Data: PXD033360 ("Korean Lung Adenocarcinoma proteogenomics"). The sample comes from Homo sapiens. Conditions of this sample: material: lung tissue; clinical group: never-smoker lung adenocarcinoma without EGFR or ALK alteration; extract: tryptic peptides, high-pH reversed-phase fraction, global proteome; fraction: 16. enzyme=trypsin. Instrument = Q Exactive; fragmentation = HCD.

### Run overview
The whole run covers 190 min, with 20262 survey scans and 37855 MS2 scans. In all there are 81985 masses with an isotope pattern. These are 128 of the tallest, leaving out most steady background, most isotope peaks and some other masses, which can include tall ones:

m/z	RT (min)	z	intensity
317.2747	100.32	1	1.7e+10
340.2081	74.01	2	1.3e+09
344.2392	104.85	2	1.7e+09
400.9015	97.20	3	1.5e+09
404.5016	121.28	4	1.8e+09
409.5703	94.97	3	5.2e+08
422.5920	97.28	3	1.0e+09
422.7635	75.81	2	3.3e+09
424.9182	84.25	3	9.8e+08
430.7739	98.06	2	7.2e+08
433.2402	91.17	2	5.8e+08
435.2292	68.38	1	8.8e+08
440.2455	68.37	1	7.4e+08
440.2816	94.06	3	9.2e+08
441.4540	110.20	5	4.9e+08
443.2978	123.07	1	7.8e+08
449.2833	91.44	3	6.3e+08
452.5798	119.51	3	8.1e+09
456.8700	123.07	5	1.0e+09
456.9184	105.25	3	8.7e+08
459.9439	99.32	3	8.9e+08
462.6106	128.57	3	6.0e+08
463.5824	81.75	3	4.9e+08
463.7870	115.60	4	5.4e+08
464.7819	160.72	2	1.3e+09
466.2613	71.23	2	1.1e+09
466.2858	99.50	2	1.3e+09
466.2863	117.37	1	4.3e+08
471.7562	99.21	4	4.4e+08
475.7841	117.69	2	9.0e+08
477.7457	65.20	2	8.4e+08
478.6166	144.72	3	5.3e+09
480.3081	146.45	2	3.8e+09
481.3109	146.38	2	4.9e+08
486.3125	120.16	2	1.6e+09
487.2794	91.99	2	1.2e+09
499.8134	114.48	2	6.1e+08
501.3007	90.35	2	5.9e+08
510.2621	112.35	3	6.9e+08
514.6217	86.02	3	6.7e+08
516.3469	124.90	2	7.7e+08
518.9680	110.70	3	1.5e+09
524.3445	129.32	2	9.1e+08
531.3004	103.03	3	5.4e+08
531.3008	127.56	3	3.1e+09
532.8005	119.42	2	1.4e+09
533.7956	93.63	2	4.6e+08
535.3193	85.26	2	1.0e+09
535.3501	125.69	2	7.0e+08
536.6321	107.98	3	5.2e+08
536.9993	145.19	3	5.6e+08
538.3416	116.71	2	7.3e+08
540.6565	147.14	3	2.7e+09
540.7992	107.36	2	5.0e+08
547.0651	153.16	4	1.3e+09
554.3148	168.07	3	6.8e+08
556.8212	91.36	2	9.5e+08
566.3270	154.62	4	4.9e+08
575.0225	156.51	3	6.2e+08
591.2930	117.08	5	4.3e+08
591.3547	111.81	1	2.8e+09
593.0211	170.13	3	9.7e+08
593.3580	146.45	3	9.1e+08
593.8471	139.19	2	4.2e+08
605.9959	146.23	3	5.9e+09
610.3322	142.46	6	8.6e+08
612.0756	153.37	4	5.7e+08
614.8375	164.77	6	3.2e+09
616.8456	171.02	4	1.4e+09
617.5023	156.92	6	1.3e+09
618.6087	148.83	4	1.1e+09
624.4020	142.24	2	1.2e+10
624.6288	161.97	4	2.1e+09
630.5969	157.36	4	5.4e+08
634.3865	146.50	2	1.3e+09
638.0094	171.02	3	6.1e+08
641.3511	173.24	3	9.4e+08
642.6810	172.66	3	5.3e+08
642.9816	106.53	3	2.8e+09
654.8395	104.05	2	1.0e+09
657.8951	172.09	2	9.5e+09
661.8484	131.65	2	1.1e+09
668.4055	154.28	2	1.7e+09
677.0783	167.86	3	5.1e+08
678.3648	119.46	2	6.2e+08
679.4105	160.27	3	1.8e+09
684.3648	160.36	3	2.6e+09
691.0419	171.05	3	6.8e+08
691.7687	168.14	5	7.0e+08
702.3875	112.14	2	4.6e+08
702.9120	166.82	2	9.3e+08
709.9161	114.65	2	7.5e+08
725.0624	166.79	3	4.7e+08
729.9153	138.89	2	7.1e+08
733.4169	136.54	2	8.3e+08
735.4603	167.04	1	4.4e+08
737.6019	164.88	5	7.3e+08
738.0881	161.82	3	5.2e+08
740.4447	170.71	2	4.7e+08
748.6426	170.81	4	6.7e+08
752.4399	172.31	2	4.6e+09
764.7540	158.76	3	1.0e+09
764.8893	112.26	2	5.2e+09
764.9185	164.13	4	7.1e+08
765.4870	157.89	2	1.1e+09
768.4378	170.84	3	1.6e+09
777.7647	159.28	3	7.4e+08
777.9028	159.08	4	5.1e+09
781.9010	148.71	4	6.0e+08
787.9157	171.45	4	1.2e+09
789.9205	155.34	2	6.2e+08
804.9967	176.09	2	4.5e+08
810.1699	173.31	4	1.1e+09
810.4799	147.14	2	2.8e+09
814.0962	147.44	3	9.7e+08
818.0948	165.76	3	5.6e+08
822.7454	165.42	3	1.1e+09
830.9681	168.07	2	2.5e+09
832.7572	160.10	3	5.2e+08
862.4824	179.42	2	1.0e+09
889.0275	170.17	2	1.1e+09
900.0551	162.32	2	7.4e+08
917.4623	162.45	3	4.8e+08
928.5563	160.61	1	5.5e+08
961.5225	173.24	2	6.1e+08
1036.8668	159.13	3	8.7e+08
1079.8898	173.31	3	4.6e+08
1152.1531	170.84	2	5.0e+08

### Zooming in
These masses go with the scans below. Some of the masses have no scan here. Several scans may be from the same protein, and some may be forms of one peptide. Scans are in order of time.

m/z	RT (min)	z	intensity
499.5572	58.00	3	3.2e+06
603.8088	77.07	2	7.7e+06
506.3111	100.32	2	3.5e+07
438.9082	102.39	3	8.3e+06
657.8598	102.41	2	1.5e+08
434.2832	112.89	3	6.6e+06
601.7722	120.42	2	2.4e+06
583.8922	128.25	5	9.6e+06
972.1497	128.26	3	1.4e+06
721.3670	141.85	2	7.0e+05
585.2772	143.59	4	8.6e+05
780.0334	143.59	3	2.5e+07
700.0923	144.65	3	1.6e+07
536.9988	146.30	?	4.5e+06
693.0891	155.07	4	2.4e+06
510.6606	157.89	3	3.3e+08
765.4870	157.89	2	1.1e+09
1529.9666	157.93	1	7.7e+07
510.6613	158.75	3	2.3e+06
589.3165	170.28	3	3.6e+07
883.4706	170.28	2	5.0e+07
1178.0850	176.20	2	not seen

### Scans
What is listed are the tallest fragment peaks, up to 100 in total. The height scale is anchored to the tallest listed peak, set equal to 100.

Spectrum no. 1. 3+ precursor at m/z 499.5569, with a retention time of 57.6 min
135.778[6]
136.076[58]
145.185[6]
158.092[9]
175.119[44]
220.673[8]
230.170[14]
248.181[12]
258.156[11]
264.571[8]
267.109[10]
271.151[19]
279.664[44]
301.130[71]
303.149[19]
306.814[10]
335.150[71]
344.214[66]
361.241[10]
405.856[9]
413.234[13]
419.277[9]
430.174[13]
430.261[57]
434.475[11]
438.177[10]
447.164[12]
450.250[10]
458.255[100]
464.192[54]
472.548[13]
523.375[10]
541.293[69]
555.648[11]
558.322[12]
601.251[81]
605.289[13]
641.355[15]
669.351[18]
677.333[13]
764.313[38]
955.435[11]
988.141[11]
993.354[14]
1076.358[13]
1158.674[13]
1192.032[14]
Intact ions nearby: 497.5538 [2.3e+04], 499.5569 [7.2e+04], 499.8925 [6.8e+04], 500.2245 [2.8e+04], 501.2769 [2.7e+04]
Ions assigned:
458.255 b2
601.251 y4
335.150 y2
301.130 y4^2
541.293 b3-CH4SO
344.214 b1
136.076 immonium Y
430.261 a2
464.192 y3
175.119 y1
764.313 y5
669.351 b4-CH4SO
230.170 tag ion
605.289 b3
430.174 int(YHE)
447.164 y3-NH3
267.109 int(HE)
438.177 y6-NH3^2
158.092 y1-NH3
Sequences that fit: {"[TMT6plex]-NNM[Oxidation]QYHEC[Carbamidomethyl]R": "almost certain, 99%"}

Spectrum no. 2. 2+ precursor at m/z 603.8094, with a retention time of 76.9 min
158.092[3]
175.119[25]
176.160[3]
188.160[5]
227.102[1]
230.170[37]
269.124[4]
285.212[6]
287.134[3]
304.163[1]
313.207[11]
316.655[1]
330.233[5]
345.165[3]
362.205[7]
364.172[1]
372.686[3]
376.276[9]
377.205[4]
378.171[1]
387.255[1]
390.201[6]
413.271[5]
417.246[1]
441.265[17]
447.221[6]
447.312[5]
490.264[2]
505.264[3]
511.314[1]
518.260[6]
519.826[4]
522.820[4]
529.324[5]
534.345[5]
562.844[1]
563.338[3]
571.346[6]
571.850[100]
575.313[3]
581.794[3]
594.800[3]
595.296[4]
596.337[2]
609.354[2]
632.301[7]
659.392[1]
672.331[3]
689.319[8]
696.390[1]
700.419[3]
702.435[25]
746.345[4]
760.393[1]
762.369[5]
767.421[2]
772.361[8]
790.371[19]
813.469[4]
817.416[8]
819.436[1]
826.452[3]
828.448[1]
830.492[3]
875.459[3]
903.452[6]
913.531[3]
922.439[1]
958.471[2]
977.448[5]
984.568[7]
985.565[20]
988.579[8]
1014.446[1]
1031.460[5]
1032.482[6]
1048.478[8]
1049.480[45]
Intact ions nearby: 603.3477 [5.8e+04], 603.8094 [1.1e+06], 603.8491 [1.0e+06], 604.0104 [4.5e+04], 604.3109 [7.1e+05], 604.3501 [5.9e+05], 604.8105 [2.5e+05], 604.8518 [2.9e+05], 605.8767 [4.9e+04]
Ions assigned:
230.170 tag ion
175.119 y1
790.371 b6
689.319 b5
772.361 b6-H2O
817.416 y8
632.301 b4
362.205 a1
518.260 b3
390.201 b1
447.221 b2
903.452 b7
595.296 precursor-NH3^2
672.331 y6-NH3
158.092 y1-NH3
875.459 a7
287.134 y2-NH3
594.800 precursor-H2O^2
575.313 y5
490.264 a3
304.163 y2
760.393 y7
417.246 y3
Sequences that fit: {"[TMT6plex]-C[Carbamidomethyl]GANGTIER": "almost certain, 99%"}

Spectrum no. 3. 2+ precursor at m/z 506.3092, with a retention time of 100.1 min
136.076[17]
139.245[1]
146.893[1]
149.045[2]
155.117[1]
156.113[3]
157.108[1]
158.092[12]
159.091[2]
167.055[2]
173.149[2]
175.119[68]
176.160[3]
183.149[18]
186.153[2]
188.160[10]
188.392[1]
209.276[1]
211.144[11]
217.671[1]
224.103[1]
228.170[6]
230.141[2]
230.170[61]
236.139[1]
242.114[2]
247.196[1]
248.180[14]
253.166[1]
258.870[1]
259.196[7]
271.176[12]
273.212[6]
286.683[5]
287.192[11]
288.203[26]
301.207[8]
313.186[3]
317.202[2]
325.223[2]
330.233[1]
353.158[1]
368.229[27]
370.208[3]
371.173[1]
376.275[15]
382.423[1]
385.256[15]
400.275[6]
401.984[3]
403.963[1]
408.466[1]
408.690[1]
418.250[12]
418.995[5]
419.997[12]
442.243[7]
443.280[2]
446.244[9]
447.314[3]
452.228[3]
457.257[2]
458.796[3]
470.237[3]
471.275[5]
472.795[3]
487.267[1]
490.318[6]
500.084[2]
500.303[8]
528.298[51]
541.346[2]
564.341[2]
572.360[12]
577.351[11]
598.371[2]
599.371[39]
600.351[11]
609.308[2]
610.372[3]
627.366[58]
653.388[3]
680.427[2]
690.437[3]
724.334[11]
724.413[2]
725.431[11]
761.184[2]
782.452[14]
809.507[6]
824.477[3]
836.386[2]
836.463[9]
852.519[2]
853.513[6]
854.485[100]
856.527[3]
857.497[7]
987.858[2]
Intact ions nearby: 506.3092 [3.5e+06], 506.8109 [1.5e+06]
Ions assigned:
175.119 y1
230.170 tag ion
627.366 b5
528.298 b4
599.371 a5
368.229 y3-NH3
288.203 y2
385.256 y3
271.176 y5^2
158.092 y1-NH3
287.192 b1
725.431 y7
500.303 a4
259.196 a1
471.275 b3
610.372 y6-H2O
541.346 y5
242.114 int(PSG)
443.280 a3
724.413 b6
224.103 int(PSG-H2O)
157.108 y1-H2O
Sequences that fit: {"[TMT6plex]-GPSGVPLR": "almost certain, 98%"}

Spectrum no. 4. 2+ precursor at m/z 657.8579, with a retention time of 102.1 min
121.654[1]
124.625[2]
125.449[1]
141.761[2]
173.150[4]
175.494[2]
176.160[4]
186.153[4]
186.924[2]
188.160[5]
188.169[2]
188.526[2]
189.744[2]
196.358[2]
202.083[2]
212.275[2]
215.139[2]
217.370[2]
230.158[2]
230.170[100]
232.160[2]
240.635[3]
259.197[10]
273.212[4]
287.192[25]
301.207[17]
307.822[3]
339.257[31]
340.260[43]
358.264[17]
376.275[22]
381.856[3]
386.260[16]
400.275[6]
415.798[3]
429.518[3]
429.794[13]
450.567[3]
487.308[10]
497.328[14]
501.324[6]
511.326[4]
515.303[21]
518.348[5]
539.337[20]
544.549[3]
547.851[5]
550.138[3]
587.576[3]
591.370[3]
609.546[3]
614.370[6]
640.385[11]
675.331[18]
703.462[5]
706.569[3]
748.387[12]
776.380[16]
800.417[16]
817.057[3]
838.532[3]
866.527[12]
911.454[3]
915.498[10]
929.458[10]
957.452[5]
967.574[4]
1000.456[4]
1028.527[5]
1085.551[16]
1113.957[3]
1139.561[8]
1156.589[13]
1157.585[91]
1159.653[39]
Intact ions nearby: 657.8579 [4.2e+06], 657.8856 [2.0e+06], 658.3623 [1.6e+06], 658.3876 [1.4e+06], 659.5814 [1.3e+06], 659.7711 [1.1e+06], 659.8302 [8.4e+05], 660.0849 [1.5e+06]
Ions assigned:
230.170 tag ion
287.192 b1
376.275 y1
515.303 b3
539.337 y2
675.331 b4
358.264 a2
386.260 b2
800.417 y4
776.380 b5
748.387 a5
640.385 y3
487.308 a3
259.197 a1
929.458 y5
1028.527 y6
911.454 y5-H2O
Sequences that fit: {"[TMT6plex]-GVEC[Carbamidomethyl]TYK[TMT6plex]": "almost certain, 99%"}

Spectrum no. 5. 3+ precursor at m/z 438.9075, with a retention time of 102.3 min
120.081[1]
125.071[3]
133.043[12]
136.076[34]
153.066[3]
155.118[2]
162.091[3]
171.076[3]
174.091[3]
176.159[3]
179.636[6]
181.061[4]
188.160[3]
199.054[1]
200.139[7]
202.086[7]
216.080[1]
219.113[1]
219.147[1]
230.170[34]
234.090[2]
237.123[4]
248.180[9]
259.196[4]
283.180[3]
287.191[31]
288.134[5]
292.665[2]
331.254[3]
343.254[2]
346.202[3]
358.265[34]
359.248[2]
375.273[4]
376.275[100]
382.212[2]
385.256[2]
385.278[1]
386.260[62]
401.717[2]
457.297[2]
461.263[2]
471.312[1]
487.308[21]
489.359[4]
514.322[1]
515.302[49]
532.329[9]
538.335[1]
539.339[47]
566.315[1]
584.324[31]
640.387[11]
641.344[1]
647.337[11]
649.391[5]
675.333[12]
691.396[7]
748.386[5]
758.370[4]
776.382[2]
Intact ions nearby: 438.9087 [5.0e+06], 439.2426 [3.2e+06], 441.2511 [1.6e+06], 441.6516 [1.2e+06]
The same neutral mass as scan 4, at another charge and at about the same time. The peaks in common include scan 4's b1, b2, b3, b4, b5, y1, y2 and y3.
Ions assigned:
376.275 y1
386.260 b2
515.302 b3
539.339 y2
136.076 immonium Y
230.170 tag ion
358.265 a2
287.191 b1
487.308 a3
133.043 immonium C(cam)
675.333 b4
647.337 a4
640.387 y3
748.386 a5
758.370 b5-H2O
259.196 a1
776.382 b5
359.248 y1-NH3
Sequences that fit: {"[TMT6plex]-GVEC[Carbamidomethyl]TYK[TMT6plex]": "almost certain, 99%"}

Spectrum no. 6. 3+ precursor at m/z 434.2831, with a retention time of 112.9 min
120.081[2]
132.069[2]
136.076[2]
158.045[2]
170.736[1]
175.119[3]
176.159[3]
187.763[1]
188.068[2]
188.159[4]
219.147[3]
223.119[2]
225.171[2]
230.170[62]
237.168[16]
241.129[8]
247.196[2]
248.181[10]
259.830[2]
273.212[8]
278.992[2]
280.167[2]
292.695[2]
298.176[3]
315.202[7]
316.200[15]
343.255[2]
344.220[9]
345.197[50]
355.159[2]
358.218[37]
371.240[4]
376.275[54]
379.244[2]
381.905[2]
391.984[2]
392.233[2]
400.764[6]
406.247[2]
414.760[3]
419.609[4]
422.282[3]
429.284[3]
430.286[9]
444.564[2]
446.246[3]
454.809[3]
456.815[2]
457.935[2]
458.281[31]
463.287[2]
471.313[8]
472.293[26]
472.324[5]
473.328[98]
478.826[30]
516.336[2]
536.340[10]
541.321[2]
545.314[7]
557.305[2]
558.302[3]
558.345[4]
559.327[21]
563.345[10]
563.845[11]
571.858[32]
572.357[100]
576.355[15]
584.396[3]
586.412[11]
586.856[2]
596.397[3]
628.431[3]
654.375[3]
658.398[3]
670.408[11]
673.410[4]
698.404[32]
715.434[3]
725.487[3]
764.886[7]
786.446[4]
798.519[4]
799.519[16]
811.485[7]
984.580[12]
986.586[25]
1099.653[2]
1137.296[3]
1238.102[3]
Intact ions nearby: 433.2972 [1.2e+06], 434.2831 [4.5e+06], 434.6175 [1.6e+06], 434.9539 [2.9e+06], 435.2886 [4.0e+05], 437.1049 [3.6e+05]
Ions assigned:
473.328 y2
230.170 tag ion
376.275 y1
345.197 b1
358.218 b4^2
698.404 b4-NH3
458.281 b2
478.826 y6^2
559.327 b3
237.168 y2^2
586.412 y3
430.286 a2
811.485 b5-NH3
371.240 int(ITR)
414.760 b5^2
725.487 y4-NH3
422.282 y5^2
715.434 b4
406.247 b5-NH3^2
541.321 b3-H2O
463.287 b6^2
Sequences that fit: {"[TMT6plex]-DITRLPK[TMT6plex]": "almost certain, 99%"}

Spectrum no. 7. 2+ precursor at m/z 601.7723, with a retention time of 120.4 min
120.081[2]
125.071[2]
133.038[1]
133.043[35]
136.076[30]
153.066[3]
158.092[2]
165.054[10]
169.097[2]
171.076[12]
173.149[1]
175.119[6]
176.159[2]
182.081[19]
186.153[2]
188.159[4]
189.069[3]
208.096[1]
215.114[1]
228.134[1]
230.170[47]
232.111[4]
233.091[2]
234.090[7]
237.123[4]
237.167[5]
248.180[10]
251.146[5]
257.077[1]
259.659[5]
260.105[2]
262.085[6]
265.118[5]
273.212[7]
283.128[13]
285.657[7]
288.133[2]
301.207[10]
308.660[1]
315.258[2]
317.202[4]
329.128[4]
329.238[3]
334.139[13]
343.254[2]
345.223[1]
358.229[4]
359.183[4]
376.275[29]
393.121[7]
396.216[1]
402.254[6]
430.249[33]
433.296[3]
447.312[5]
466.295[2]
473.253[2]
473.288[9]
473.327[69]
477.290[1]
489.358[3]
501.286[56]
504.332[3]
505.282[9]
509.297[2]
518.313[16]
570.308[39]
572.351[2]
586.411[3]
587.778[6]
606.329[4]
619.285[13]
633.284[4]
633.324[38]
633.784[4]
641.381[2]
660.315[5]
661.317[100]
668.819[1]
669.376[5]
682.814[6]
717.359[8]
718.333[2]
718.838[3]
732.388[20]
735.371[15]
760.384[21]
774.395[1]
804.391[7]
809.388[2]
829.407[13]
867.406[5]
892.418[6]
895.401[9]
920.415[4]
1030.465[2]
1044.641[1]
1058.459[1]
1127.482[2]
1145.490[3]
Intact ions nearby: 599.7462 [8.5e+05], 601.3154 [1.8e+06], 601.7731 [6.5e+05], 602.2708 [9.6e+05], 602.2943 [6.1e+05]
Ions assigned:
661.317 b4
501.286 b3
230.170 tag ion
633.324 a4
133.043 immonium C(cam)
430.249 b2
136.076 immonium Y
760.384 b5
732.388 a5
182.081 y1
283.128 y2
301.207 b1
473.288 a3
273.212 a1
402.254 a2
892.418 a6
265.118 y2-H2O
920.415 b6
Sequences that fit: {"[TMT6plex]-AEAC[Carbamidomethyl]VC[Carbamidomethyl]TY": "almost certain, 99%"}

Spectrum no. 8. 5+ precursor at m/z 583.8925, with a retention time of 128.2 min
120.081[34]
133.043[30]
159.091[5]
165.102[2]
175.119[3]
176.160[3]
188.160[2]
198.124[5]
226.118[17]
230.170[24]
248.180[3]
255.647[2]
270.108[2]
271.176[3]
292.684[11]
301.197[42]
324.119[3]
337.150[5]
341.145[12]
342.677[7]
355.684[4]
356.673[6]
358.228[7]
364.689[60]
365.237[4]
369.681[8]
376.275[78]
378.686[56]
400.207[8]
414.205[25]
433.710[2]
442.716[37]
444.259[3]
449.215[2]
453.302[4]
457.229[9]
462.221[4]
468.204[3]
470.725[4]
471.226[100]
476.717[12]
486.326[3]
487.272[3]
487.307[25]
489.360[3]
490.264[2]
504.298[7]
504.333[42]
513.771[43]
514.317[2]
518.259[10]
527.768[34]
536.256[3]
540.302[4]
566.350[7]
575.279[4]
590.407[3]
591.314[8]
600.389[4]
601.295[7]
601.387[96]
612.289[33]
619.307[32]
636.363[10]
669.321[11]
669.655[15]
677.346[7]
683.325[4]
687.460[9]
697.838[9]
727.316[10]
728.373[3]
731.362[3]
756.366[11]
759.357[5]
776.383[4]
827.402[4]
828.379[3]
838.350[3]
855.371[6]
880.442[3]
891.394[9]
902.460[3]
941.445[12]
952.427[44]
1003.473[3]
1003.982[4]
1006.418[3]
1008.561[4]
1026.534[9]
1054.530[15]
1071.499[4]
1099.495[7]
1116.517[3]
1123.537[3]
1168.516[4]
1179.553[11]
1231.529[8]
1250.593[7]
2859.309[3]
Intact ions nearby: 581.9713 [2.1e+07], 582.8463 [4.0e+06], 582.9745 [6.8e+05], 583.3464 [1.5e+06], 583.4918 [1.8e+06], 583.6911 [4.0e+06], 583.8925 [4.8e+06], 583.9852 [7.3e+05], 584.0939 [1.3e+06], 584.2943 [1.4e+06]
Ions assigned:
471.226 b7^2
601.387 y3
376.275 y1
378.686 b4^2
504.333 y2
301.197 y3^2
442.716 b6^2
527.768 b8^2
120.081 immonium F
619.307 b3
133.043 immonium C(cam)
414.205 b5^2
487.307 y2-NH3
230.170 tag ion
226.118 int(PQ)
669.655 b16^3+i
1054.530 b8
941.445 b7
341.145 int(PQD)
756.366 b4
669.321 b16^3
292.684 y3-NH3^2
518.259 b2
697.838 b11^2
1026.534 a8
591.314 a3
400.207 int(WRG)
369.681 b4-H2O^2
358.228 b1
677.346 y15^3
601.295 b3-H2O
198.124 int(PQ-CO)
159.091 immonium W
1003.982 b16^2+i
827.402 b5
683.325 int(PQDWR)
462.221 b7-H2O^2
486.326 y2-H2O
728.373 a4
1003.473 b16^2
270.108 int(GPD)
490.264 a2
433.710 b6-H2O^2
Sequences that fit: {"[TMT6plex]-QC[Carbamidomethyl]THAGGLPQDWRGPDFC[Carbamidomethyl]PQK[TMT6plex] picked at isotope +2": "almost certain, 99%"}

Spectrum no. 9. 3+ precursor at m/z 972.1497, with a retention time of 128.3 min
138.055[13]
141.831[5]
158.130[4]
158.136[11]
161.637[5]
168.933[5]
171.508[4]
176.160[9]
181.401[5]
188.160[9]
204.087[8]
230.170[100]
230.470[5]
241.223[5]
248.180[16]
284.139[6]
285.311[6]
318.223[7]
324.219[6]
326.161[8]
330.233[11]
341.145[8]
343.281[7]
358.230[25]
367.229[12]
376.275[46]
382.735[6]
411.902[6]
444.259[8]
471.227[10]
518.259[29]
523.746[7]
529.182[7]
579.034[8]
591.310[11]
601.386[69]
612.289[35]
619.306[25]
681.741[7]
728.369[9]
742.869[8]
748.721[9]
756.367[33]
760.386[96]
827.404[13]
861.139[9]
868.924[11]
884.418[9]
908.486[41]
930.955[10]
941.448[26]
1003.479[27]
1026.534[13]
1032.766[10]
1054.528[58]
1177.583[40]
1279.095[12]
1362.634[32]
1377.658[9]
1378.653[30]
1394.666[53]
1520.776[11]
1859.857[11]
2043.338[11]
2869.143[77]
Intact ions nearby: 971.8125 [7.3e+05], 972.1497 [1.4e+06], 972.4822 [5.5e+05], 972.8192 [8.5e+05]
Ions assigned:
230.170 tag ion
760.386 y10^2
601.386 y3
1054.528 b8
1394.666 b11
376.275 y1
908.486 y5
1177.583 y8
756.367 b4
518.259 b2
1003.479 b16^2
941.448 b7
358.230 b1
619.306 b3
1026.534 a8
827.404 b5
591.310 a3
330.233 a1
868.924 b13^2
471.227 b7^2
884.418 b6
728.369 a4
341.145 int(PQD)
Sequences that fit: {"[TMT6plex]-QC[Carbamidomethyl]THAGGLPQDWRGPDFC[Carbamidomethyl]PQK[TMT6plex] picked at isotope +1": "almost certain, 99%"}

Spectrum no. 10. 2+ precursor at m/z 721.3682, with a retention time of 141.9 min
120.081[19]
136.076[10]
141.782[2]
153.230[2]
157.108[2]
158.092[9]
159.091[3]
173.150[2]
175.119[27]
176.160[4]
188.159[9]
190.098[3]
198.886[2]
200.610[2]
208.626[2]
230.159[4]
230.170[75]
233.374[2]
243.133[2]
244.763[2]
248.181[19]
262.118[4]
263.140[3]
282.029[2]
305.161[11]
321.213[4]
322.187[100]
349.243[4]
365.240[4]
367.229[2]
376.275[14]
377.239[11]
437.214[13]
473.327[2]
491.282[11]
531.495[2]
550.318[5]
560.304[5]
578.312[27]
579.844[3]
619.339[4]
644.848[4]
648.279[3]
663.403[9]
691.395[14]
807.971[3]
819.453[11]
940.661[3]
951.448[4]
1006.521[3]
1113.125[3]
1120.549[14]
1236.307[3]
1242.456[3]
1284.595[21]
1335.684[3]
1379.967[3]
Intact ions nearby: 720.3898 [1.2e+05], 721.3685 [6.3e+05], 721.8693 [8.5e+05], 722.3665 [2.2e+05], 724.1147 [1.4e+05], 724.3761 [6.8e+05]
Ions assigned:
322.187 y2
230.170 tag ion
578.312 b3
175.119 y1
120.081 immonium F
691.395 b4
1120.549 b8
437.214 y3
491.282 b2
377.239 b1
819.453 b5
305.161 y2-NH3
158.092 y1-NH3
663.403 a4
560.304 b3-H2O
550.318 a3
951.448 y8
349.243 a1
157.108 y1-H2O
Sequences that fit: {"[TMT6plex]-FNSIQADDFR": "almost certain, 99%"}

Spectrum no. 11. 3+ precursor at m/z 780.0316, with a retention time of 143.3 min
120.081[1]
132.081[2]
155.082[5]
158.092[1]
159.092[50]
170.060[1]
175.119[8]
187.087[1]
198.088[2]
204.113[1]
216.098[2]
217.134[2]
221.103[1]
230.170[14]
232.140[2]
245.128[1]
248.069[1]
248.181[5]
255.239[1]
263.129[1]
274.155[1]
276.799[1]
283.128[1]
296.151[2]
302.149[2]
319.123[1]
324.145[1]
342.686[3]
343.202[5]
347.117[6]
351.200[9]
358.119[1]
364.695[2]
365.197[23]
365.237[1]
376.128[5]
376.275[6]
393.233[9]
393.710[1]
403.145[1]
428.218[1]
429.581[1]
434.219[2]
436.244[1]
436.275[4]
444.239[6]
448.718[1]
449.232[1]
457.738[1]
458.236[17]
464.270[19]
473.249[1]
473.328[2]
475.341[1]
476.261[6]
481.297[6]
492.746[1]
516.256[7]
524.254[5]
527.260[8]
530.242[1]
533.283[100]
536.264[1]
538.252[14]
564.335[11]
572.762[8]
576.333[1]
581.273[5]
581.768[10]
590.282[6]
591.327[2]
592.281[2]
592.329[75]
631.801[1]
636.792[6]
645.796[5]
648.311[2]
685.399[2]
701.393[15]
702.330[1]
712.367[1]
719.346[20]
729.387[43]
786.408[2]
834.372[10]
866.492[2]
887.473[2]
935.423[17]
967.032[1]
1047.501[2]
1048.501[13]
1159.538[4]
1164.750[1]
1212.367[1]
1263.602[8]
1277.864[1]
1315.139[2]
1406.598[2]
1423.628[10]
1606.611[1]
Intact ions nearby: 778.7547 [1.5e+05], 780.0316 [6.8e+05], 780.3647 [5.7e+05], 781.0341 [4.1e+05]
Ions assigned:
533.283 y5
592.329 b3
159.092 immonium W
729.387 b4
365.197 b4^2
719.346 y7
464.270 b2
458.236 b5^2
935.423 y9
701.393 a4
230.170 tag ion
538.252 b6^2
1048.501 y10
564.335 a3
834.372 y8
581.768 b7^2
1423.628 y13
393.233 b1
572.762 b7-H2O^2
1263.602 y12
175.119 y1
516.256 y5-NH3
476.261 y4
636.792 b8-H2O^2
347.117 int(WC[Carbamidomethyl])
645.796 b8^2
376.128 int(C[Carbamidomethyl]SQ)
155.082 int(GP)
1159.538 y11-NH3
436.275 a2
216.098 int(SQ)
217.134 int(PF-CO)
1406.598 y13-NH3
232.140 y2
648.311 y6
296.151 int(HW-CO)
302.149 int(GPF)
198.088 int(SQ-H2O)
324.145 int(HW)
158.092 y1-NH3
449.232 b5-H2O^2
365.237 a1
358.119 int(C[Carbamidomethyl]SQ-H2O)
319.123 int(WC[Carbamidomethyl]-CO)
120.081 immonium F
245.128 int(PF)
712.367 b4-NH3
403.145 int(TDAD)
248.069 int(C[Carbamidomethyl]S)
Sequences that fit: {"[TMT6plex]-YAQHWC[Carbamidomethyl]SQLTDADGPFGR": "almost certain, 99%"}

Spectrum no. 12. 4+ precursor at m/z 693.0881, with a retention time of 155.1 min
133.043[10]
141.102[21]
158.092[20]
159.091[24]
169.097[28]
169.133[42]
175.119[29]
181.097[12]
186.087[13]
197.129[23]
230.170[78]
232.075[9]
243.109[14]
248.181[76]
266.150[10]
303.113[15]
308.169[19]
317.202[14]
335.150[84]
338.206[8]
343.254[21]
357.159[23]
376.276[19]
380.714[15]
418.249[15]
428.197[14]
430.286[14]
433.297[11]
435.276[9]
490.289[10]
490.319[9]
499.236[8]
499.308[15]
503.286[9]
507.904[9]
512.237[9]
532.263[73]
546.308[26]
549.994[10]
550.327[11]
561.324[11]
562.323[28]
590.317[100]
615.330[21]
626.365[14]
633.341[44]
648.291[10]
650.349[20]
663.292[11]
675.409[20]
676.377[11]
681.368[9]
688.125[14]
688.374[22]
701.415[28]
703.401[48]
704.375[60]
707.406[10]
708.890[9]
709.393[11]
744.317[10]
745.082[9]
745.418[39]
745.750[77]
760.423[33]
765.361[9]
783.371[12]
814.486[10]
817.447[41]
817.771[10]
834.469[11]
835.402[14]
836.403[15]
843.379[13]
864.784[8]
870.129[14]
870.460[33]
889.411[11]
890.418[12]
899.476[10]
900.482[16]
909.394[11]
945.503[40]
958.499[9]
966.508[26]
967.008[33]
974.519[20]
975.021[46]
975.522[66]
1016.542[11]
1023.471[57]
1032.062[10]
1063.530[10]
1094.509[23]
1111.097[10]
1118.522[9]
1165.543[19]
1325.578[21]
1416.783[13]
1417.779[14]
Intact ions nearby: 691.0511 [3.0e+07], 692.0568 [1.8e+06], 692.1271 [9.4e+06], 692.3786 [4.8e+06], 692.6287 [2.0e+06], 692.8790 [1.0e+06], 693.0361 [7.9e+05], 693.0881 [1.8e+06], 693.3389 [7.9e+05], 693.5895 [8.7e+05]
Ions assigned:
590.317 b3
335.150 y2
230.170 tag ion
1023.471 y8-CH4SO
703.401 b4
817.447 b6
945.503 b7
760.423 b5
175.119 y1
562.323 a3
357.159 int(PVC[Carbamidomethyl])
1094.509 y9-CH4SO
1325.578 y11-CH4SO
343.254 b1
158.092 y1-NH3
675.409 a4
1165.543 y10-CH4SO
303.113 int(C[Carbamidomethyl]AA)
428.197 int(APVC[Carbamidomethyl])
430.286 b2
243.109 int(GGQ)
843.379 y6
1016.542 b8
266.150 int(PAP)
744.317 y5
133.043 immonium C(cam)
499.236 int(PVC[Carbamidomethyl]AA)
Sequences that fit: {"[TMT6plex]-LSC[Carbamidomethyl]IGGQAPAPVC[Carbamidomethyl]AAPM[Oxidation]VFFDC[Carbamidomethyl]R": "almost certain, 99%"}

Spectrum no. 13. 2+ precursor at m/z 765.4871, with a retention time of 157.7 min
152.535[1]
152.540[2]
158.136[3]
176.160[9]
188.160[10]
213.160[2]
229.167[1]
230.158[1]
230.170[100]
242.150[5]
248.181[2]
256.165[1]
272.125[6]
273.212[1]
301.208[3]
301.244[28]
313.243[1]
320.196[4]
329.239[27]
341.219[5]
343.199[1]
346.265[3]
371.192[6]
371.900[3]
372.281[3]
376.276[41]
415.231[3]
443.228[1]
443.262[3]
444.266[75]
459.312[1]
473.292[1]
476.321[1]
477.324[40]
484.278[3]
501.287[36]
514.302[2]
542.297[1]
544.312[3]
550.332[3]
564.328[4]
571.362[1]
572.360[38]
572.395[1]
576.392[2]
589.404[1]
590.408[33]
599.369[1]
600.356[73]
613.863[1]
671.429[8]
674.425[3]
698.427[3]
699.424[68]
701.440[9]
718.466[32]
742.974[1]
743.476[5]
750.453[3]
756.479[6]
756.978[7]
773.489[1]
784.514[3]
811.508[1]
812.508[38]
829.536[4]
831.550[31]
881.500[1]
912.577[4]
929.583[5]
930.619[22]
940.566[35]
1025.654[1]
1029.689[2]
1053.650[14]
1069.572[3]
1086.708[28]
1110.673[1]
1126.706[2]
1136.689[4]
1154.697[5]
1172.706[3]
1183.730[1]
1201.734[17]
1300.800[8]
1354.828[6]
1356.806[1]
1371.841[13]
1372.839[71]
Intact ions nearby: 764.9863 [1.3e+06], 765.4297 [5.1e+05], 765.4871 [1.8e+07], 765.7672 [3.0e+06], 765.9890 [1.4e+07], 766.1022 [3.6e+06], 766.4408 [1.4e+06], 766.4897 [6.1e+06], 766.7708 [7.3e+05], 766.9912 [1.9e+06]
Ions assigned:
230.170 tag ion
444.266 b2
600.356 b4
699.424 b5
376.276 y1
477.324 y2
572.360 a4
812.508 b6
501.287 b3
940.566 b7
590.408 y3
718.466 y4
831.550 y5
1086.708 y8
301.244 a1
329.239 b1
930.619 y6
1201.734 y9
1053.650 b8
701.440 y4-NH3
671.429 a5
756.978 precursor-NH3^2
756.479 precursor-H2O^2
371.192 int(DGVV)
272.125 int(DGV)
242.150 int(IQ)
341.219 int(VIQ)
1154.697 b9
912.577 a7
1136.689 b9-H2O
784.514 a6
1029.689 y7
213.160 int(VI)
1126.706 a9
256.165 int(GVV)
473.292 a3
1183.730 y9-H2O
572.395 y3-H2O
343.199 int(QLT)
1025.654 a8
459.312 y2-H2O
Sequences that fit: {"[TMT6plex]-VDGVVIQLTK[TMT6plex]": "almost certain, 99%"}

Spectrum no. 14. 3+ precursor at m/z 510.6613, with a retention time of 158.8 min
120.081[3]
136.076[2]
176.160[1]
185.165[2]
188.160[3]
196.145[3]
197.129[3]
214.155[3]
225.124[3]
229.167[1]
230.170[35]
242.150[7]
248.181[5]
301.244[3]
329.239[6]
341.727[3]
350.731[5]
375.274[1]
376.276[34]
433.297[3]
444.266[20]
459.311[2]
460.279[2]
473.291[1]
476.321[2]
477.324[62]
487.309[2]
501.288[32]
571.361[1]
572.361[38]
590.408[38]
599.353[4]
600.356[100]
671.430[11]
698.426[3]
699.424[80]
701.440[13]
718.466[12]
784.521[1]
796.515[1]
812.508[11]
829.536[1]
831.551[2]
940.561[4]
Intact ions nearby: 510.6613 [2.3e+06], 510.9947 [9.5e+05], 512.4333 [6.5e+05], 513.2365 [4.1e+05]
Same neutral mass as scan 13, at another charge. Shared peaks include scan 13's b5, b6, b7, y1, y2, y3, y4 and y5.
Ions assigned:
600.356 b4
699.424 b5
477.324 y2
590.408 y3
572.361 a4
230.170 tag ion
376.276 y1
501.288 b3
444.266 b2
701.440 y4-NH3
718.466 y4
812.508 b6
671.430 a5
242.150 int(IQ)
329.239 b1
350.731 y4-H2O^2
940.561 b7
214.155 int(IQ-CO)
301.244 a1
831.551 y5
459.311 y2-H2O
473.291 a3
Sequences that fit: {"[TMT6plex]-VDGVVIQLTK[TMT6plex]": "almost certain, 99%"}

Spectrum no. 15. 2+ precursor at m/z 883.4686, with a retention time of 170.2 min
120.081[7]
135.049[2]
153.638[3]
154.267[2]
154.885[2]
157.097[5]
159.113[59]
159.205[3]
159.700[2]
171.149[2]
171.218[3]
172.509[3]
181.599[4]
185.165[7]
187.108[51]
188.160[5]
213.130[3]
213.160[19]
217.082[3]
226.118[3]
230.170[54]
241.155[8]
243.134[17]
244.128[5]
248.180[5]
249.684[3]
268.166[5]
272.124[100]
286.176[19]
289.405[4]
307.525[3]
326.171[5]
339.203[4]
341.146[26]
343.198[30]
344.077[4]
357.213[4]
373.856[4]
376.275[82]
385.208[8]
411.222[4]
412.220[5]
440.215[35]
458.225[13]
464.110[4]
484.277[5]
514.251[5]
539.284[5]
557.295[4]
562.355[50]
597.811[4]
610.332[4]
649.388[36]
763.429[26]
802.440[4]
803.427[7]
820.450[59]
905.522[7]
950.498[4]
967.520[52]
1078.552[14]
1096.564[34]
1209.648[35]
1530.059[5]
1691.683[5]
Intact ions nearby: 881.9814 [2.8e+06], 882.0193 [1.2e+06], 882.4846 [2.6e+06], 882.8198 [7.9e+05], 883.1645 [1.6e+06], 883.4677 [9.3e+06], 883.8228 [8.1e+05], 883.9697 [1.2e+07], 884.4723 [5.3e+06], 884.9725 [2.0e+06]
Ions assigned:
272.124 int(VGD)
376.275 y1
820.450 y5
159.113 a2
230.170 tag ion
967.520 y6
187.108 b2
562.355 y2
649.388 y3
440.215 b5-H2O
1209.648 y8
1096.564 y7
343.198 b4
763.429 y4
286.176 b3
213.160 int(VL)
243.134 int(LE)
1078.552 y7-H2O
458.225 b5
385.208 int(GDVL)
185.165 int(VL-CO)
803.427 y5-NH3
120.081 immonium F
268.166 b3-H2O
539.284 b6-H2O
157.097 int(VG)
950.498 y6-NH3
557.295 b6
802.440 y5-H2O
Sequences that fit: {"SVVGDVLEFGNSWK[TMT6plex]": "almost certain, 99%"}

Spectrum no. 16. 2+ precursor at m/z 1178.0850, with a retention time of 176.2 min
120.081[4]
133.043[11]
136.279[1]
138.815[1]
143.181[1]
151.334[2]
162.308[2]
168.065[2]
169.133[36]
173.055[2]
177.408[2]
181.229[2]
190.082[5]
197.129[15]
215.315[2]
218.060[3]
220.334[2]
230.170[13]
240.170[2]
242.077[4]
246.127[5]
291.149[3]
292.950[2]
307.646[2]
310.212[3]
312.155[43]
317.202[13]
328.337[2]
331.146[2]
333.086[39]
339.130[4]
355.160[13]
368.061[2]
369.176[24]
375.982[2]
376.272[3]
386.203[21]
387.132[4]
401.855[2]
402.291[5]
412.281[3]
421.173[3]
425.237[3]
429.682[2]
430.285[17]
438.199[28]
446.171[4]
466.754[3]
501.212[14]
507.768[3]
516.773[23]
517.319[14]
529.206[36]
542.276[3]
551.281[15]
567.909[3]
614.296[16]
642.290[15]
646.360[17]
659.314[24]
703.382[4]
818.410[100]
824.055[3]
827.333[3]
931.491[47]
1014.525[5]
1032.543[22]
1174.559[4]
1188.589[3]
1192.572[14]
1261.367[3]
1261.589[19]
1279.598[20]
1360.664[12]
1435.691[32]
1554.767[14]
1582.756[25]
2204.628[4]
Ions assigned:
818.410 b6
931.491 b7
312.155 int(PVD)
333.086 int(DGC[Carbamidomethyl])
529.206 int(PVDGC[Carbamidomethyl])
169.133 int(PV-CO)
1435.691 b12
1582.756 b13
369.176 int(PVDG)
1032.543 b8
1279.598 b10
1261.589 b10-H2O
646.360 b4
430.285 b2
642.290 y6-H2O
197.129 int(PV)
517.319 b3
1554.767 a13
1192.572 b9
317.202 b1
230.170 tag ion
1360.664 b11-H2O
133.043 immonium C(cam)
1014.525 b8-H2O
402.291 a2
120.081 immonium F
446.171 y4-H2O
1174.559 b9-H2O
703.382 b5
310.212 int(IPV)
425.237 int(IPVD)
218.060 int(GC[Carbamidomethyl])
331.146 y3-H2O
173.055 int(GD)
Sequences that fit: {"[TMT6plex]-SLSEGDITC[Carbamidomethyl]SVGFIPVDGC[Carbamidomethyl]I": "highly likely, 90%"}

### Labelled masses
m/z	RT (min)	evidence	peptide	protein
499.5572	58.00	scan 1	[TMT6plex]-NNM[Oxidation]QYHEC[Carbamidomethyl]R	MUC5AC
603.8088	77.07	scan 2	[TMT6plex]-C[Carbamidomethyl]GANGTIER	MUC5AC
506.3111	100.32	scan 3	[TMT6plex]-GPSGVPLR	MUC5AC
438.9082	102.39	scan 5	[TMT6plex]-GVEC[Carbamidomethyl]TYK[TMT6plex]	MUC5AC
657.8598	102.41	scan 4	[TMT6plex]-GVEC[Carbamidomethyl]TYK[TMT6plex]	MUC5AC
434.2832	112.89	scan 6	[TMT6plex]-DITRLPK[TMT6plex]	MUC5AC
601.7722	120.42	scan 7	[TMT6plex]-AEAC[Carbamidomethyl]VC[Carbamidomethyl]TY	MUC5AC
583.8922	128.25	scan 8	[TMT6plex]-QC[Carbamidomethyl]THAGGLPQDWRGPDFC[Carbamidomethyl]PQK[TMT6plex] picked at isotope +2	MUC5AC
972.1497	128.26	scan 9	[TMT6plex]-QC[Carbamidomethyl]THAGGLPQDWRGPDFC[Carbamidomethyl]PQK[TMT6plex] picked at isotope +1	MUC5AC
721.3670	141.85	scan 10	[TMT6plex]-FNSIQADDFR	MUC5AC
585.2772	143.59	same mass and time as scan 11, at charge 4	[TMT6plex]-YAQHWC[Carbamidomethyl]SQLTDADGPFGR	MUC5AC
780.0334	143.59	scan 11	[TMT6plex]-YAQHWC[Carbamidomethyl]SQLTDADGPFGR	MUC5AC
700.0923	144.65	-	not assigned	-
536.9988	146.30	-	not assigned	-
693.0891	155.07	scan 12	[TMT6plex]-LSC[Carbamidomethyl]IGGQAPAPVC[Carbamidomethyl]AAPM[Oxidation]VFFDC[Carbamidomethyl]R	MUC5AC
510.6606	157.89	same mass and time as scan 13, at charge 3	[TMT6plex]-VDGVVIQLTK[TMT6plex]	MUC5AC
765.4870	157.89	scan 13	[TMT6plex]-VDGVVIQLTK[TMT6plex]	MUC5AC
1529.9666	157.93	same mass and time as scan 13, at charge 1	[TMT6plex]-VDGVVIQLTK[TMT6plex]	MUC5AC
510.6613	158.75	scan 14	[TMT6plex]-VDGVVIQLTK[TMT6plex]	MUC5AC
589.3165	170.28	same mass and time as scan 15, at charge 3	SVVGDVLEFGNSWK[TMT6plex]	MUC5AC
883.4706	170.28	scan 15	SVVGDVLEFGNSWK[TMT6plex]	MUC5AC
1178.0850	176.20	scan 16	[TMT6plex]-SLSEGDITC[Carbamidomethyl]SVGFIPVDGC[Carbamidomethyl]I	MUC5AC

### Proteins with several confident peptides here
- Scans 1, 2, 3, 4, 5, 6, 7, 8, 9, 10, 11, 12, 13, 14, 15 and 16: 13 peptides of Mucin-5AC (MUC5AC, P98088). These scans cover residues 48-55, 140-149, 317-337, 340-348, 574-583, 626-643, 723-742, 790-812, 1053-1066, 1265-1279, 1305-1313 and 1679-1685 of its 5654 residues.